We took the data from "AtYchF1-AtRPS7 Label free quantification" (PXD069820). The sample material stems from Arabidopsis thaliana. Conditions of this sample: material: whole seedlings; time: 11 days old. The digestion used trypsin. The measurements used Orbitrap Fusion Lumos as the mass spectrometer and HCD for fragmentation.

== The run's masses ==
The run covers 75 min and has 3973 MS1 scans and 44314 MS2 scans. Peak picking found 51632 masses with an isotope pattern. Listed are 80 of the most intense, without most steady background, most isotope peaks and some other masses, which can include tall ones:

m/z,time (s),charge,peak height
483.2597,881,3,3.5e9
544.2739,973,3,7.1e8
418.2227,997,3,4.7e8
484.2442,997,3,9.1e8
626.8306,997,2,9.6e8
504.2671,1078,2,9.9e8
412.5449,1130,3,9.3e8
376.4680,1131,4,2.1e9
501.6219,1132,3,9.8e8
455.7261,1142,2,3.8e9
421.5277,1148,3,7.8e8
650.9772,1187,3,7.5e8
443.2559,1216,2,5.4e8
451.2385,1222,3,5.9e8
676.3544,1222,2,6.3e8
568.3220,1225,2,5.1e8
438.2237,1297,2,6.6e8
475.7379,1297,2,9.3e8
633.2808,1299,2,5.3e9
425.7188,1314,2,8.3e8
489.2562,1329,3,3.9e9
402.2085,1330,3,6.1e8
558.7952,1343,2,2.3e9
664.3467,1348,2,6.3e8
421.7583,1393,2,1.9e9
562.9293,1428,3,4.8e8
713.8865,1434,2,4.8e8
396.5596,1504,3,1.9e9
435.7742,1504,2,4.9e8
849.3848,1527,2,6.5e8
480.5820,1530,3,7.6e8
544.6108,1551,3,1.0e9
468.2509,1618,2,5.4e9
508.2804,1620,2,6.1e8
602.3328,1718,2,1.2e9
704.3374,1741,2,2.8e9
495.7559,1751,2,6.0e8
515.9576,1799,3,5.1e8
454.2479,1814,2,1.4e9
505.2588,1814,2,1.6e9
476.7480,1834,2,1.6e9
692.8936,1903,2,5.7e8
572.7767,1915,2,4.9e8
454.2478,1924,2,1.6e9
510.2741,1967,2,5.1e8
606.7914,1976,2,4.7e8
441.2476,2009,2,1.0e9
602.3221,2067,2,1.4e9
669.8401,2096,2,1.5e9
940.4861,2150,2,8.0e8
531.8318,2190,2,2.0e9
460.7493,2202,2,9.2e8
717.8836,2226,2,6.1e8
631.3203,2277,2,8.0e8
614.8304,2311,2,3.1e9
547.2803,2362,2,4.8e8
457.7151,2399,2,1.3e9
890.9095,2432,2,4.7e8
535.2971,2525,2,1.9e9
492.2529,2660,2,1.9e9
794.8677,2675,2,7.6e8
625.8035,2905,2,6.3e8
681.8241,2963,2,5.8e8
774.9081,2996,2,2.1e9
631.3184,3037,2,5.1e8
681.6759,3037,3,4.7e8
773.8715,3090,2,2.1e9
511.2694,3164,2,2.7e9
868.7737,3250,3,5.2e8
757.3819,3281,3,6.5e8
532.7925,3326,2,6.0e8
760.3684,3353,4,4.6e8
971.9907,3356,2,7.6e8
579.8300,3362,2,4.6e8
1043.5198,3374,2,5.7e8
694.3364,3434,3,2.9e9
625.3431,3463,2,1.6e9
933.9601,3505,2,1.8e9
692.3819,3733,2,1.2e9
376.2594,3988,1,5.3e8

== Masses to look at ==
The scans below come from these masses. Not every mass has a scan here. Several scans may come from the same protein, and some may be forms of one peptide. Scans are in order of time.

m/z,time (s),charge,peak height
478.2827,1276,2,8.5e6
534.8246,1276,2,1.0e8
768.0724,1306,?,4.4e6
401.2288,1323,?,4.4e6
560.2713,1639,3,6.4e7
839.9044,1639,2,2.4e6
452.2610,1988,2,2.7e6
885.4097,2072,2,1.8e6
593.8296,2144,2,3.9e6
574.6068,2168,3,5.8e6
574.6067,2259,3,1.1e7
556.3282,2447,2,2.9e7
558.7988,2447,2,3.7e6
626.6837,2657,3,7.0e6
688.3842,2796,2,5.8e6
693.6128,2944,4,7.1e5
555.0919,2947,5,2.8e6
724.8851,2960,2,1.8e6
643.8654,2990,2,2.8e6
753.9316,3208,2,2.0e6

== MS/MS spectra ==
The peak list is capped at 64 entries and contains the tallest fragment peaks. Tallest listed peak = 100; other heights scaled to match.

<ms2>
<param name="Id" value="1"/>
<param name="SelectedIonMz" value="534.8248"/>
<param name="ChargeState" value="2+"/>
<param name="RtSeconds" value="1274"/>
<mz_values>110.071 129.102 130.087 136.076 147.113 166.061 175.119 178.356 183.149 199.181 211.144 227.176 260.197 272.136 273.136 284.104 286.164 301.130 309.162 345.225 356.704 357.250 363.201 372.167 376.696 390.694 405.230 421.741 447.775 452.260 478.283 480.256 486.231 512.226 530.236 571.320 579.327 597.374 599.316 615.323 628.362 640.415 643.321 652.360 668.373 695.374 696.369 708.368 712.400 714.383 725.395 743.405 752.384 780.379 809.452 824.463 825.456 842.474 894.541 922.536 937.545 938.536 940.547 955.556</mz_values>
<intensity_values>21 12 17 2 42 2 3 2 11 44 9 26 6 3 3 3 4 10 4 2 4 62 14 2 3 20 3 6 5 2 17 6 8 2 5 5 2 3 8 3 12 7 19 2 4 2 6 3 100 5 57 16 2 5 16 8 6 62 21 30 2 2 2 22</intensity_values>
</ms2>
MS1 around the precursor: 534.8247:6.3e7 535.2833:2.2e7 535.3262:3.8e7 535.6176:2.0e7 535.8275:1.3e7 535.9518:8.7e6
What each peak is: y1-H2O (129.102), y1-NH3 (130.087), y1 (147.113), int. PI-CO (183.149), a2 (199.181), int. PI (211.144), b2 (227.176), y2 (260.197), int. DR (272.136), b6^2+ (356.704), y3 (357.250), y6-H2O^2+ (363.201), b7^2+ (405.230), y7^2+ (421.741), y8^2+ (478.283), int. VDRD (486.231), b5 (597.374), b6-NH3 (695.374), b6 (712.400), y6-H2O (725.395), y6 (743.405), b7 (809.452), y7-H2O (824.463), y7 (842.474), a8 (894.541), b8 (922.536), y8-H2O (937.545), y8-NH3 (938.536), y8 (955.556)
Peptide call: ILVDRDPIK
Match probability: 0.99
From: Photosystem I P700 chlorophyll a apoprotein A1 (psaA, P56766)
Probably co-isolated: YHASAIHVPGPEVAR [z=3] - y1 (175.119), b2 (301.130), y3 (345.225), b3 (372.167), b5 (530.236), y5 (571.320), b6 (643.321), b7 (780.379)

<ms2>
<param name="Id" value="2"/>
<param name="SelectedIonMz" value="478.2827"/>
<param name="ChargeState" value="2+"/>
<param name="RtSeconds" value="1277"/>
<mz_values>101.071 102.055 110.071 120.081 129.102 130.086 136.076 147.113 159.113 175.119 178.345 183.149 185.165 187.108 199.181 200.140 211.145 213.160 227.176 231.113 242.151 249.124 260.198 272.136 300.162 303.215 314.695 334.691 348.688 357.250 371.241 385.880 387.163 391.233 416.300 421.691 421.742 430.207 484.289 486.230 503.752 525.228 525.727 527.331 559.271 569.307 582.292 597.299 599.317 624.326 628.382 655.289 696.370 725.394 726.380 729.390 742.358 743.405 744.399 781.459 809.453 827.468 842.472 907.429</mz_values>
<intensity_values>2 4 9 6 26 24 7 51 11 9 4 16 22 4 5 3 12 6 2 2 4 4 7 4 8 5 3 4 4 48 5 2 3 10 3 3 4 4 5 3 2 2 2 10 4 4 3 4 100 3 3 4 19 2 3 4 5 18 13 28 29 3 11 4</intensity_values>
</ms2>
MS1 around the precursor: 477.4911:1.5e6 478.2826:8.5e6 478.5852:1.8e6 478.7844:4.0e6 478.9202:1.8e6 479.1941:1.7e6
Relative to scan 1, the neutral mass is about 113.08 Da lighter. The two peak together, so the shorter may have broken off the longer in the ion source. Shared peaks include that scan's y1, y2, y3, y6, y7 and y7^2+. Shifted by that mass, divided by the ion's charge: scan 1's b5 to 484.289 (b4 here), b6 to 599.317 (b5 here), b6^2+ to 300.162 (b5^2+ here), b7 to 696.370 (b6 here), b7^2+ to 348.688 (b6^2+ here).
What each peak is: y1-H2O (129.102), y1-NH3 (130.086), y1 (147.113), int. PI-CO (183.149), a2 (185.165), int. PI (211.145), b2 (213.160), y2 (260.198), int. DR (272.136), b5^2+ (300.162), y5^2+ (314.695), b6^2+ (348.688), y3 (357.250), int. DRD (387.163), y7^2+ (421.742), b4 (484.289), int. VDRD (486.230), b5-NH3 (582.292), b5 (599.317), y5 (628.382), b6 (696.370), y6-H2O (725.394), y6-NH3 (726.380), y6 (743.405), a7 (781.459), b7 (809.453), y7 (842.472)
Peptide call: LVDRDPIK
Match probability: 0.99
From: Photosystem I P700 chlorophyll a apoprotein A1 (psaA, P56766)

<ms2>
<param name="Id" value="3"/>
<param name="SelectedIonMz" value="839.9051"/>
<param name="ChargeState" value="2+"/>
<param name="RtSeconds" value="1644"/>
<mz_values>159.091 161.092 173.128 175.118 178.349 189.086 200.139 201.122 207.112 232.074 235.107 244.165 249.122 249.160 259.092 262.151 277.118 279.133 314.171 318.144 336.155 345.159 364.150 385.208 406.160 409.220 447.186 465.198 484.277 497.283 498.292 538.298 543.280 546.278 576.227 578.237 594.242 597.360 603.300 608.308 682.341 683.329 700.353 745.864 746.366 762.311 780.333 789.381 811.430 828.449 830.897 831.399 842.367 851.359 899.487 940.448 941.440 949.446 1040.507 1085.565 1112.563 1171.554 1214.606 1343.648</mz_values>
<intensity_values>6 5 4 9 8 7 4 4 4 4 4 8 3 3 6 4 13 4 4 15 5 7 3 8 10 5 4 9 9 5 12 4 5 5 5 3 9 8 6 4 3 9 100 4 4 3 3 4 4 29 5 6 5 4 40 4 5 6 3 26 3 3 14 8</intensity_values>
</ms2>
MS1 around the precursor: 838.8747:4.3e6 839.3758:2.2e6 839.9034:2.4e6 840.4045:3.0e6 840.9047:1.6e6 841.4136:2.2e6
What each peak is: Imm-W (159.091), a2 (161.092), y1 (175.118), b2 (189.086), int. AK (200.139), int. SF-CO (207.112), int. SF (235.107), int. FE-CO (249.122), int. EE (259.092), y2 (262.151), int. FE (277.118), b3-H2O (318.144), b3 (336.155), int. SFE (364.150), int. FEE (406.160), y3 (409.220), b4-H2O (447.186), b4 (465.198), y9^2+ (543.280), y4 (546.278), b5-H2O (576.227), b5 (594.242), y5 (603.300), y6-H2O (682.341), y6-NH3 (683.329), y6 (700.353), y12^2+ (745.864), y12^2+ isotope (746.366), b6-H2O (762.311), y13^2+ (789.381), y7 (828.449), parent-H2O^2+ (830.897), parent-H2O^2+ isotope (831.399), b7 (851.359), y8 (899.487), y9 (1085.565), y10 (1214.606), y11 (1343.648)
Peptide call: TSFEEWAKPGHFSR
Match probability: 0.99
From: Photosystem I P700 chlorophyll a apoprotein A1 (psaA, P56766)

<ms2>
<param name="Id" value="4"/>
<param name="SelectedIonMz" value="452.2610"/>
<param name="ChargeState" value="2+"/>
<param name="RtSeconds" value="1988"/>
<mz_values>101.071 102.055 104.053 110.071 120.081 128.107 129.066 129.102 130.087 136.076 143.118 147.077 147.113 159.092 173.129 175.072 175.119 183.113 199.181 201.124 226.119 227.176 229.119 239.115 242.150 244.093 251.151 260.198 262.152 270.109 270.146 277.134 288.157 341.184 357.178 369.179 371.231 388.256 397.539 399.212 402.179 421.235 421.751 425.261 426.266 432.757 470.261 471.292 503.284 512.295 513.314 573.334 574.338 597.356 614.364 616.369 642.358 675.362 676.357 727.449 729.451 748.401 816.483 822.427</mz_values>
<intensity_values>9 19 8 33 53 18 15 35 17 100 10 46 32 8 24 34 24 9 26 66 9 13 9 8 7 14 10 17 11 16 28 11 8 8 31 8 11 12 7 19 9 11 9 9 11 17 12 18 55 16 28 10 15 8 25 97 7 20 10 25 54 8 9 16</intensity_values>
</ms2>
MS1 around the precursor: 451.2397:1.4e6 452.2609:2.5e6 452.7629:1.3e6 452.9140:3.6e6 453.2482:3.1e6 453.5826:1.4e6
What each peak is: Imm-Q (101.071), y1-H2O (129.102), y1-NH3 (130.087), a2 (147.077), y1 (147.113), b2 (175.072), y2 (260.198), b3-H2O (270.146), b3 (288.157), int. LDQ (357.178), y3-NH3 (371.231), y3 (388.256), int. LLDQ (470.261), y4 (503.284), y5 (616.369), y6 (729.451), y7 (816.483)
Peptide call: SSLLDQIK
Match probability: 0.99
From: TSK-associating protein 1 (TSA1, F4ICX9)

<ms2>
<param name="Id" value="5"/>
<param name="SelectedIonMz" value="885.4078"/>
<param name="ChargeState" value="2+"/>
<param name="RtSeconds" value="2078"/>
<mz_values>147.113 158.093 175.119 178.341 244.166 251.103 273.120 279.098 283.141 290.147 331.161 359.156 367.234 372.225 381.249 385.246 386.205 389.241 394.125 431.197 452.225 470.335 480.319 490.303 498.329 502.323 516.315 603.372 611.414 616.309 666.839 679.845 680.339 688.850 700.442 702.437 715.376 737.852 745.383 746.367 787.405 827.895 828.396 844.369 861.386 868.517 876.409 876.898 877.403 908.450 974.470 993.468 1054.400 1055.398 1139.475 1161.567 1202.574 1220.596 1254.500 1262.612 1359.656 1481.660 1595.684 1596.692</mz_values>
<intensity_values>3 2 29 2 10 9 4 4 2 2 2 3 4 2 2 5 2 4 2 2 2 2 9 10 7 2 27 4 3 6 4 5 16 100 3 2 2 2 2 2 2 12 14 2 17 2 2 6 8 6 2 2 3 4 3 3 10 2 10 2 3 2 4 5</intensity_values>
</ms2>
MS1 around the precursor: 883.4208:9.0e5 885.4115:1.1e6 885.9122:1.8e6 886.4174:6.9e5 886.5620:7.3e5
What each peak is: y1-NH3 (158.093), y1 (175.119), a2 (251.103), y2-NH3 (273.120), b2 (279.098), y2 (290.147), y3-NH3 (386.205), b3 (394.125), y4 (516.315), y11-H2O^2+ (679.845), y11-NH3^2+ (680.339), y11^2+ (688.850), y12-NH3^2+ (737.852), y6 (745.383), y12^2+ (746.367), y13^2+ (827.895), y13^2+ isotope (828.396), parent-H2O^2+ (876.409), parent-NH3^2+ (876.898), parent-NH3^2+ isotope (877.403), y7 (908.450), b9 (1139.475), y9-NH3 (1161.567), b10 (1254.500), y10-NH3 (1262.612), y11-NH3 (1359.656), b13 (1595.684), b13 isotope (1596.692)
Peptide call: DYDPTNRYNDLLDR
Match probability: 0.99
From: Photosystem I P700 chlorophyll a apoprotein A1 (psaA, P56766)

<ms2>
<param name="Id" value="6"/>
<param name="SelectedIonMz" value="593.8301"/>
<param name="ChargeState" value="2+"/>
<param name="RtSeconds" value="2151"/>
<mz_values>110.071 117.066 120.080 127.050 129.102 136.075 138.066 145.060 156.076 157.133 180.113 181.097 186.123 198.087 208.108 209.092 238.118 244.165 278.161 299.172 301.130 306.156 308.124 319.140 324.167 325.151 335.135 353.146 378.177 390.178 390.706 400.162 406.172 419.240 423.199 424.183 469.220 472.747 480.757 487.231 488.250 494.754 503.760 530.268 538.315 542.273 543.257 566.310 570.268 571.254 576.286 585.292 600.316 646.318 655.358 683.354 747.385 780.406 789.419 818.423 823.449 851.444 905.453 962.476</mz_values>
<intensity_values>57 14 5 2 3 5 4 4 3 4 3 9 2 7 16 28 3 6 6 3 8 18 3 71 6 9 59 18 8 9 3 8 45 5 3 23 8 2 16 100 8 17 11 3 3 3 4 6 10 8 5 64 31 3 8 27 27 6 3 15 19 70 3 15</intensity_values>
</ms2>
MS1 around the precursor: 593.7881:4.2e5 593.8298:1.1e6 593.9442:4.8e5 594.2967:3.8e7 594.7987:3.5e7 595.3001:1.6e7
What each peak is: y1-H2O (129.102), a2 (157.133), y2 (244.165), b3 (299.172), b6 (600.316), y7 (789.419)
Peptide call: ALNVAMETIPK
Match probability: 0.90
From: EF-hand domain-containing protein (AXX17_At4g44130, A0A178V2T0)
Probably co-isolated: QPGSAFLPAHY [z=2] - y2 (319.140), y3 (390.178), y4 (487.231), y6 (747.385), y7 (818.423), y8 (905.453), y9 (962.476)

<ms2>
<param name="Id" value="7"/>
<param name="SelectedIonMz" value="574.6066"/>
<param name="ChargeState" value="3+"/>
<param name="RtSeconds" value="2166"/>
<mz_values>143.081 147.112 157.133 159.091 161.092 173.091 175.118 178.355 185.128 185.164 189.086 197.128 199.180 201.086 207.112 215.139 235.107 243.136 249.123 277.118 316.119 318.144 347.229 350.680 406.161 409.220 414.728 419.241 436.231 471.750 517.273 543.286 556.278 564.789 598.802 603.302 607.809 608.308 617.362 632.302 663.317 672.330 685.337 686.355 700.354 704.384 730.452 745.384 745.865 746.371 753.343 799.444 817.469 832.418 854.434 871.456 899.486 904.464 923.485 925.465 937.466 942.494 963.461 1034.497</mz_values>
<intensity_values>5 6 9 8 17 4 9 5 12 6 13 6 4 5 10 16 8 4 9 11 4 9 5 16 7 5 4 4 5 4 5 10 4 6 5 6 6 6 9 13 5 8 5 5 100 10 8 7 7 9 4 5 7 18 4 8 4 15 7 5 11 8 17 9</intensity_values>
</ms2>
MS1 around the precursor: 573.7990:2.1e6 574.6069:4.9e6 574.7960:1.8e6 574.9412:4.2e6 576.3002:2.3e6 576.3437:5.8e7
Against scan 3, the neutral mass is about 43.00 Da heavier. Recurring here: that scan's b2, y1, y3, y5 and y6. Shifted by that mass, divided by the ion's charge: that scan's y7 to 871.456, y8 to 942.494, y9^2+ to 564.789.
What each peak is: Imm-W (159.091), a2 (161.092), y1 (175.118), b2 (189.086), b3-H2O (318.144), y6^2+ (350.680), int. FEE (406.161), y3 (409.220), y7^2+ (436.231), y8^2+ (471.750), y9-NH3^2+ (556.278), y9^2+ (564.789), y5 (603.302), y6 (700.354), y7-NH3 (854.434), y7 (871.456), y8-NH3 (925.465), y8 (942.494)
Peptide call: TSFEEWAK[+43.0058]PGHFSR
Match probability: 0.85
Close rivals: [+43.0058]-TSFEEWAKPGHFSR [0.05]
From: Photosystem I P700 chlorophyll a apoprotein A1 (psaA, P56766)

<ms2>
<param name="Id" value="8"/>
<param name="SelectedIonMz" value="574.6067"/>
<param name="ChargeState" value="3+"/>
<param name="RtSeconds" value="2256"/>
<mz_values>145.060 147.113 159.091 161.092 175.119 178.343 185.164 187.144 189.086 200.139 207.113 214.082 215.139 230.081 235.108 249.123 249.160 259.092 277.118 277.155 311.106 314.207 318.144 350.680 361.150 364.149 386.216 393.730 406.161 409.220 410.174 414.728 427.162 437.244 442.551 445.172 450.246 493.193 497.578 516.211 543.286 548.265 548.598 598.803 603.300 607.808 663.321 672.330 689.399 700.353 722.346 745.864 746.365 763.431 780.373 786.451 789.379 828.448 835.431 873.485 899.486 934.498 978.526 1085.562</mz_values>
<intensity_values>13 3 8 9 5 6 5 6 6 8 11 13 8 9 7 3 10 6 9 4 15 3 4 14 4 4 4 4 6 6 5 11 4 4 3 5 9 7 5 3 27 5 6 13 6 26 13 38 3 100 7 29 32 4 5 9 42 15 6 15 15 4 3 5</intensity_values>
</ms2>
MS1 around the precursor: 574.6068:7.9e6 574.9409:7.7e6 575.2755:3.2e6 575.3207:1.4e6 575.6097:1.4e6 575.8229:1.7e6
The same precursor as scan 7, but 2 min later. A modification may sit on another residue here, which would move the fragments between the two sites. The peaks in common include that scan's y1, y3, y5, y6 and y6^2+.
What each peak is: b1 (145.060), Imm-W (159.091), y1 (175.119), int. AK (200.139), int. SF-CO (207.113), b2-H2O (214.082), int. SF (235.108), int. FE-CO (249.123), int. EE (259.092), int. FE (277.118), y6^2+ (350.680), b3-H2O (361.150), int. SFE (364.149), int. WAK (386.216), int. FEE (406.161), y3 (409.220), y7^2+ (414.728), int. EEW-H2O (427.162), int. EEW (445.172), y8^2+ (450.246), int. SFEE (493.193), y12^3+ (497.578), int. EEWA (516.211), y9^2+ (543.286), y10-H2O^2+ (598.803), y5 (603.300), y10^2+ (607.808), y11-H2O^2+ (663.321), y11^2+ (672.330), y6 (700.353), y12^2+ (745.864), y12^2+ isotope (746.365), y13-H2O^2+ (780.373), y13^2+ (789.379), y7 (828.448), y8 (899.486), y9 (1085.562)
Peptide call: [+43.0058]-TSFEEWAKPGHFSR
Match probability: 0.85
From: Photosystem I P700 chlorophyll a apoprotein A1 (psaA, P56766)

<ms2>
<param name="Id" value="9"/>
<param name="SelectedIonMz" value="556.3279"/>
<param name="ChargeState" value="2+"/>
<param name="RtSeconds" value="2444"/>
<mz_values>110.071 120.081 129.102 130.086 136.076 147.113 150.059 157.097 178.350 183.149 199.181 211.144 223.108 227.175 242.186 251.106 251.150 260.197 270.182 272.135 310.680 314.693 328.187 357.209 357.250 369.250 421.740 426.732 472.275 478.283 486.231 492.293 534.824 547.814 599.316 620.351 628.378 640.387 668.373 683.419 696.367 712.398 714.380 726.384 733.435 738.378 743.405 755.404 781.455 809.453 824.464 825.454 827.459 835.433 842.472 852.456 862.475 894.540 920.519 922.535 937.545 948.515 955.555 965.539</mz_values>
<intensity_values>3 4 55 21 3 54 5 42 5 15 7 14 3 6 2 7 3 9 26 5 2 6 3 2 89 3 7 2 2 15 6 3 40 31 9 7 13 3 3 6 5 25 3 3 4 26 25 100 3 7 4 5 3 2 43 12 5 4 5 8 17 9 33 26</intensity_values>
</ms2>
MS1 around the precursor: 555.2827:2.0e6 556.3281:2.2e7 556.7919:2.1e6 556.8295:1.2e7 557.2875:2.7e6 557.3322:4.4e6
Relative to scan 1, this peptide measures about 43.01 Da heavier. The peaks in common include scan 1's y1, y2, y3, y6, y7, y7^2+, y8 and y8^2+. Moved by the same mass, divided by the ion's charge: scan 1's b2 to 270.182, b6 to 755.404, b7 to 852.456, b7^2+ to 426.732, b8 to 965.539.
What each peak is: a1 (129.102), y1-NH3 (130.086), y1 (147.113), b1 (157.097), int. PI-CO (183.149), int. PI (211.144), a2 (242.186), y2 (260.197), b2 (270.182), int. DR (272.135), y5^2+ (314.693), int. LVD (328.187), y3 (357.250), b3 (369.250), y7^2+ (421.740), b7^2+ (426.732), y4 (472.275), y8^2+ (478.283), int. VDRD (486.231), parent-NH3^2+ (547.814), y5 (628.378), y6-NH3 (726.384), b6-NH3 (738.378), y6 (743.405), b6 (755.404), y7-H2O (824.464), y7-NH3 (825.454), b7-NH3 (835.433), y7 (842.472), b7 (852.456), y8-H2O (937.545), b8-NH3 (948.515), y8 (955.555), b8 (965.539)
Peptide call: [+43.0058]-ILVDRDPIK
Match probability: 0.90
From: Photosystem I P700 chlorophyll a apoprotein A1 (psaA, P56766)

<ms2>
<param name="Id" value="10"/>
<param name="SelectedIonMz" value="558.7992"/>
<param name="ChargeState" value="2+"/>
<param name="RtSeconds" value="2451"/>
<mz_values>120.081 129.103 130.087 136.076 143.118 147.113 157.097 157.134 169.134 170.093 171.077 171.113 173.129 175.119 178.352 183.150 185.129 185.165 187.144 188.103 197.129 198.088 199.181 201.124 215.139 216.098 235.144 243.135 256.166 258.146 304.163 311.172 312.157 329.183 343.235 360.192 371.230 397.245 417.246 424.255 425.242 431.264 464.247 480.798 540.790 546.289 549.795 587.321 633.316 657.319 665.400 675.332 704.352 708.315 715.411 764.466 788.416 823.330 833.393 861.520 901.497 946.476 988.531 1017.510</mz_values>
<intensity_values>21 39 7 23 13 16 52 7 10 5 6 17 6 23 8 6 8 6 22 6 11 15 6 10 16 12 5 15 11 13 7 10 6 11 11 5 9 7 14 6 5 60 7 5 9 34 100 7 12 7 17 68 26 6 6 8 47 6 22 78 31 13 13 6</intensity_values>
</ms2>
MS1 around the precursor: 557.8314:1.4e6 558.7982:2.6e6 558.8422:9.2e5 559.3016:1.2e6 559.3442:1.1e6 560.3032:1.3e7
What each peak is: y1 (175.119), a2 (188.103), b2-H2O (198.088), b2 (216.098), y2 (304.163), b3-H2O (311.172), b3-NH3 (312.157), b3 (329.183), y3 (417.246), b4-H2O (424.255), b4-NH3 (425.242), y4 (546.289), parent-H2O^2+ (549.795), y5-H2O (657.319), y5 (675.332), y6 (788.416), y7 (901.497), y8 (988.531)
Peptide call: QSLLEEIER
Match probability: 0.99
From: TSK-associating protein 1 (TSA1, F4ICX9)

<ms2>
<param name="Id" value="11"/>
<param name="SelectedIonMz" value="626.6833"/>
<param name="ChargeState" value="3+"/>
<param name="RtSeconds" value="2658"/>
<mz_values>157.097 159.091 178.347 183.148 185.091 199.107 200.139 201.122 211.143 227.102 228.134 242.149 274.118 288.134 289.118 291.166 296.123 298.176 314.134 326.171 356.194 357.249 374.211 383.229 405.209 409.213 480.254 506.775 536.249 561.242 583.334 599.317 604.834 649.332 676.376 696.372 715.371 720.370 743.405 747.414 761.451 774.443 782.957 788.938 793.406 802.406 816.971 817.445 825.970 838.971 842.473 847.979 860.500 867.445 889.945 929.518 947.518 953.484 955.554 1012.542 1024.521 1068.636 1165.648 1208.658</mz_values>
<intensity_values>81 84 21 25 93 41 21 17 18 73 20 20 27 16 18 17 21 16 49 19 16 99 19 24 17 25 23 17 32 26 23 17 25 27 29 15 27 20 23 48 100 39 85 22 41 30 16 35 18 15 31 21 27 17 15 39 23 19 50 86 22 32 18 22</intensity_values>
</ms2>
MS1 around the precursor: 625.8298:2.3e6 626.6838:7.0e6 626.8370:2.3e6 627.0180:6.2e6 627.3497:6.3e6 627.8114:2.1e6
What each peak is: a2 (157.097), b2 (185.091), b3-H2O (296.123), b3 (314.134), int. PEV (326.171), y3 (357.249), y6 (743.405), y13-NH3^2+ (774.443), y13^2+ (782.957), y14-NH3^2+ (838.971), y7 (842.473), y8 (955.554), y9 (1068.636)
Peptide call: SPEPEVK[+43.0058]ILVDRDPIK
Match probability: 0.40
From: Photosystem I P700 chlorophyll a apoprotein A1 (psaA, P56766), if the peptide is right

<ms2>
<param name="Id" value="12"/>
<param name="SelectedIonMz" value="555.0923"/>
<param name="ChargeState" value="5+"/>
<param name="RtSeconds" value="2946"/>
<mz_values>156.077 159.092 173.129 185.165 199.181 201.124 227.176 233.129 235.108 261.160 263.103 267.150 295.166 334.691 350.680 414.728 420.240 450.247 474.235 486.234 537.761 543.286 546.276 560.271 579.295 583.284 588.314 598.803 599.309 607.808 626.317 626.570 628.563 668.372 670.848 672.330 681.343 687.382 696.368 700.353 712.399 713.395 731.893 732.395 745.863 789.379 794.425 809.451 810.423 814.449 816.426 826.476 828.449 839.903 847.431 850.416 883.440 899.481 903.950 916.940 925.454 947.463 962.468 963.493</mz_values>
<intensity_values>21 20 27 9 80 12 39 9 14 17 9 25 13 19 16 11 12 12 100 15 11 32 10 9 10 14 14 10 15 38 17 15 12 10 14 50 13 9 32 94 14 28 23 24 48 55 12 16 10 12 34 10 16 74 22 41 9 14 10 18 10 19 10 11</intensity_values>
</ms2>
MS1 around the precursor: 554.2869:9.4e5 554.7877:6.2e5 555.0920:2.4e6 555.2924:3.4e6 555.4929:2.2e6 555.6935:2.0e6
Compared with scan 8, this peptide measures about 1049.63 Da heavier. Shared peaks include that scan's y7^2+, y8, y8^2+, y9^2+, y10^2+, y11^2+, y12^2+ and y13^2+.
What each peak is: Imm-W (159.092), a2 (199.181), b2 (227.176), int. SF (235.108), y6^2+ (350.680), y7^2+ (414.728), y8^2+ (450.247), int. VDRD (486.234), y9^2+ (543.286), y4 (546.276), y14^3+ (560.271), y10-H2O^2+ (598.803), y10^2+ (607.808), y11^2+ (672.330), y6 (700.353), b6 (712.399), y12^2+ (745.863), y13^2+ (789.379), b7 (809.451), y7 (828.449), y14^2+ (839.903), y8 (899.481), y15-NH3^2+ (916.940), y15^2+ (925.454), b16-H2O^2+ (963.493)
Peptide call: ILVDRDPIK[+43.0058]TSFEEWAKPGHFSR
Match probability: 0.90
From: Photosystem I P700 chlorophyll a apoprotein A1 (psaA, P56766)

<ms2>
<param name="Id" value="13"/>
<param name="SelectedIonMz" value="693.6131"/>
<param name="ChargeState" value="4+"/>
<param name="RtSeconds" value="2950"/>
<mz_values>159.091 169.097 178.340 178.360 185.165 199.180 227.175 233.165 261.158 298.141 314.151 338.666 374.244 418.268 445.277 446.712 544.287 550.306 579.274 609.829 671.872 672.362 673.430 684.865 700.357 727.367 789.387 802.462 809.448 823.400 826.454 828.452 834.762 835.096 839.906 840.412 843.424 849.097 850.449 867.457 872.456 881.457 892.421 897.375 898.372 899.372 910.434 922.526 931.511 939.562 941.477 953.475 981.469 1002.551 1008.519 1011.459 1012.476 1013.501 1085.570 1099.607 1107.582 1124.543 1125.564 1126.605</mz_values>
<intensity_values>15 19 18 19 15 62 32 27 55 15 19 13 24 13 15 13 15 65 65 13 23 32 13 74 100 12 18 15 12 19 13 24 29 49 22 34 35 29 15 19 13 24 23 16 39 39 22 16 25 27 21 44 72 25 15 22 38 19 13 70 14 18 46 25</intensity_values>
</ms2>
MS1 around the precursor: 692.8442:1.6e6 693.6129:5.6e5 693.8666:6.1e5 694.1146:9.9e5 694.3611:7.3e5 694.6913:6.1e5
What each peak is: Imm-W (159.091), a2 (199.180), b2 (227.175), y6 (700.357), y13^2+ (789.387), b7 (809.448), y7 (828.452), y14^2+ (839.906), y14^2+ isotope (840.412), y21^3+ (849.097), y9 (1085.570)
Peptide call: ILVDRDPIK[+43.0058]TSFEEWAKPGHFSR
Match probability: 0.40
From: Photosystem I P700 chlorophyll a apoprotein A1 (psaA, P56766), if the peptide is right

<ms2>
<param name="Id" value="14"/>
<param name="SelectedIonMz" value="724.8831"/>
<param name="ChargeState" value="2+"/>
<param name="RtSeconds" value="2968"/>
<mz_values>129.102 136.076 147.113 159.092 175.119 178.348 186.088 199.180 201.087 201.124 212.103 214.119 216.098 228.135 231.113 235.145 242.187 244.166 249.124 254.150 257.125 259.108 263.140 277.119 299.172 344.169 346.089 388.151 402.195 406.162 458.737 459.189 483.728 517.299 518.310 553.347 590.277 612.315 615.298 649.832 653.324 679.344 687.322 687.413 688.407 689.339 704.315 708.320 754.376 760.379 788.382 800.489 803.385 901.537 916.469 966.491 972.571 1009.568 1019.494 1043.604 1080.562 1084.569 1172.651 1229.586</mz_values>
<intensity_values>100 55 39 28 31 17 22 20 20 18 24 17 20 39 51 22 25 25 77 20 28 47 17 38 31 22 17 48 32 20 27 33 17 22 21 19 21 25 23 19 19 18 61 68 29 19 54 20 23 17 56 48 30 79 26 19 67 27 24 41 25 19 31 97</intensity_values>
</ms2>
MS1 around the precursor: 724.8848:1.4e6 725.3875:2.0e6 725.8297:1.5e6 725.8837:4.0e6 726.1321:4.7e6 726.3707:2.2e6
What each peak is: y1-H2O (129.102), y1 (147.113), y2-H2O (242.187), a2 (249.124), b2-H2O (259.108), b2 (277.119), b3-H2O (388.151), b3 (406.162), b4-H2O (459.189), y4 (517.299), y6 (687.413), y7 (800.489), y8 (901.537), y9 (972.571), y10 (1043.604), y11 (1172.651)
Peptide call: EFEAATIGLEQLK
Match probability: 0.99
From: TSK-associating protein 1 (TSA1, F4ICX9)

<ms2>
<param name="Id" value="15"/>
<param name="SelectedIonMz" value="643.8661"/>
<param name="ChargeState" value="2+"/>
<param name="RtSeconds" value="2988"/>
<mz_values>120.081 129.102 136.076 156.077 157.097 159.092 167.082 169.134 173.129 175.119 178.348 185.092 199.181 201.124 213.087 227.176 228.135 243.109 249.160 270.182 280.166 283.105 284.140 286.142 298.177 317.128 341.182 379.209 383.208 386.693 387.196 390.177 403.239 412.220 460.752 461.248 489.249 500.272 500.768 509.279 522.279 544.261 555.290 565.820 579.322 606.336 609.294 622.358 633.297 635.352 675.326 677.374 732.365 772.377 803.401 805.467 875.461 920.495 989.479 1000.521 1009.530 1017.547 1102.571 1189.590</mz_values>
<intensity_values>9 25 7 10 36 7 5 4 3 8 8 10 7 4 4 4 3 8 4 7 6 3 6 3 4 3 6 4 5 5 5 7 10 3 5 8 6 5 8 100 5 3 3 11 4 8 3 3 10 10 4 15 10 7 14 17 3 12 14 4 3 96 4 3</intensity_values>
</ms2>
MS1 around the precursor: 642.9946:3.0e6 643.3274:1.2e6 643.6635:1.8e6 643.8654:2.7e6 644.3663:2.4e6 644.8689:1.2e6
What each peak is: Imm-F (120.081), a1 (129.102), b1 (157.097), y1 (175.119), int. PD-CO (185.092), int. PD (213.087), int. NL (228.135), b2 (270.182), int. PDK (341.182), y3 (379.209), y7^2+ (403.239), int. PDKA (412.220), y8^2+ (460.752), y9-H2O^2+ (500.272), y9-NH3^2+ (500.768), y9^2+ (509.279), y10^2+ (565.820), y5 (606.336), parent-NH3^2+ (635.352), y6 (677.374), y7 (805.467), y8 (920.495), y9-NH3 (1000.521), y9 (1017.547)
Peptide call: [+43.0058]-LIPDKANLGFR
Match probability: 0.85
From: Photosystem I P700 chlorophyll a apoprotein A1 (psaA, P56766)

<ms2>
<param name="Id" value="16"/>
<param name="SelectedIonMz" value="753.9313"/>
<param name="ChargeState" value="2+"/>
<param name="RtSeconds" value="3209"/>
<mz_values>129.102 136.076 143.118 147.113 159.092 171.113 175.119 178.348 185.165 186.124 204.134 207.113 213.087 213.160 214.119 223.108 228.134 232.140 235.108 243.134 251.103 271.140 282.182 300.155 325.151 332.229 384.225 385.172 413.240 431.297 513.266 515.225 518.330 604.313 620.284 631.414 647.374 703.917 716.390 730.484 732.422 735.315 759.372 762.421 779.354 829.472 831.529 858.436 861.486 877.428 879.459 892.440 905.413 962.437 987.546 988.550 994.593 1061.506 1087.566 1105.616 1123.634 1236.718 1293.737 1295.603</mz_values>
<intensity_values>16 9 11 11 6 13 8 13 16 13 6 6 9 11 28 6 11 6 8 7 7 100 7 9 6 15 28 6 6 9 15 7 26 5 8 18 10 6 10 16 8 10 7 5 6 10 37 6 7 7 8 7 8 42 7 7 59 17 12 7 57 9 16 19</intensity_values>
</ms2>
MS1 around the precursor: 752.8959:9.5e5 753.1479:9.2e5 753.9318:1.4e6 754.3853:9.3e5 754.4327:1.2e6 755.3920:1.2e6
What each peak is: y1-H2O (129.102), y1 (147.113), a2 (186.124), b2 (214.119), b3 (271.140), b4 (384.225), y11^2+ (647.374), y9-H2O (1105.616), y9 (1123.634), y10 (1236.718), y11 (1293.737)
Peptide call: VNGLVKPRHPDFK
Match probability: 0.50
From: Protein OSB2, chloroplastic (OSB2, Q8GXH3), if the peptide is right
Probably co-isolated: IVSFVGGIDLC[+57.0215]DGR [z=2] - y1 (175.119), b2 (213.160), y2 (232.140), y5 (620.284), y8 (905.413), y9 (962.437), y10 (1061.506), y12 (1295.603)

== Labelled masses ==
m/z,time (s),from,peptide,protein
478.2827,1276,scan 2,LVDRDPIK,psaA
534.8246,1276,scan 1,ILVDRDPIK,psaA
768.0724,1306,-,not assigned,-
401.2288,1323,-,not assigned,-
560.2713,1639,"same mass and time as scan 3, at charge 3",TSFEEWAKPGHFSR,psaA
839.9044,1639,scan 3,TSFEEWAKPGHFSR,psaA
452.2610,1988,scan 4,SSLLDQIK,TSA1
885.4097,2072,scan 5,DYDPTNRYNDLLDR,psaA
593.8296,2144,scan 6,ALNVAMETIPK,EF-hand domain-containing protein (A0A178V2T0)
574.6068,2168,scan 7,TSFEEWAK[+43.0058]PGHFSR (site uncertain),psaA
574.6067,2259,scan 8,[+43.0058]-TSFEEWAKPGHFSR,psaA
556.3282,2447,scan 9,[+43.0058]-ILVDRDPIK,psaA
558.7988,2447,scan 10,QSLLEEIER,TSA1
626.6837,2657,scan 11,SPEPEVK[+43.0058]ILVDRDPIK (only a guess),"psaA, if the peptide is right"
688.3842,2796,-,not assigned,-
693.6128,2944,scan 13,ILVDRDPIK[+43.0058]TSFEEWAKPGHFSR (only a guess),"psaA, if the peptide is right"
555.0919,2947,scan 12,ILVDRDPIK[+43.0058]TSFEEWAKPGHFSR,psaA
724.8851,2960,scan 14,EFEAATIGLEQLK,TSA1
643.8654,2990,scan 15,[+43.0058]-LIPDKANLGFR,psaA
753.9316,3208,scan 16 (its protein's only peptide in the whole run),VNGLVKPRHPDFK (uncertain),"OSB2, if the peptide is right (rests on one peptide)"

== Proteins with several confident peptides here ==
- Scans 1, 2, 3, 5, 7, 8, 9, 12 and 15: 6 peptides of Photosystem I P700 chlorophyll a apoprotein A1 (psaA, P56766). These scans cover residues 12-34, 413-426 and 560-570 of its 750 residues. Scans 11 and 13 may belong here too.
- Scans 4, 10 and 14: 3 peptides of TSK-associating protein 1 (TSA1, F4ICX9). These scans cover residues 102-109, 181-189 and 382-394 of its 759 residues.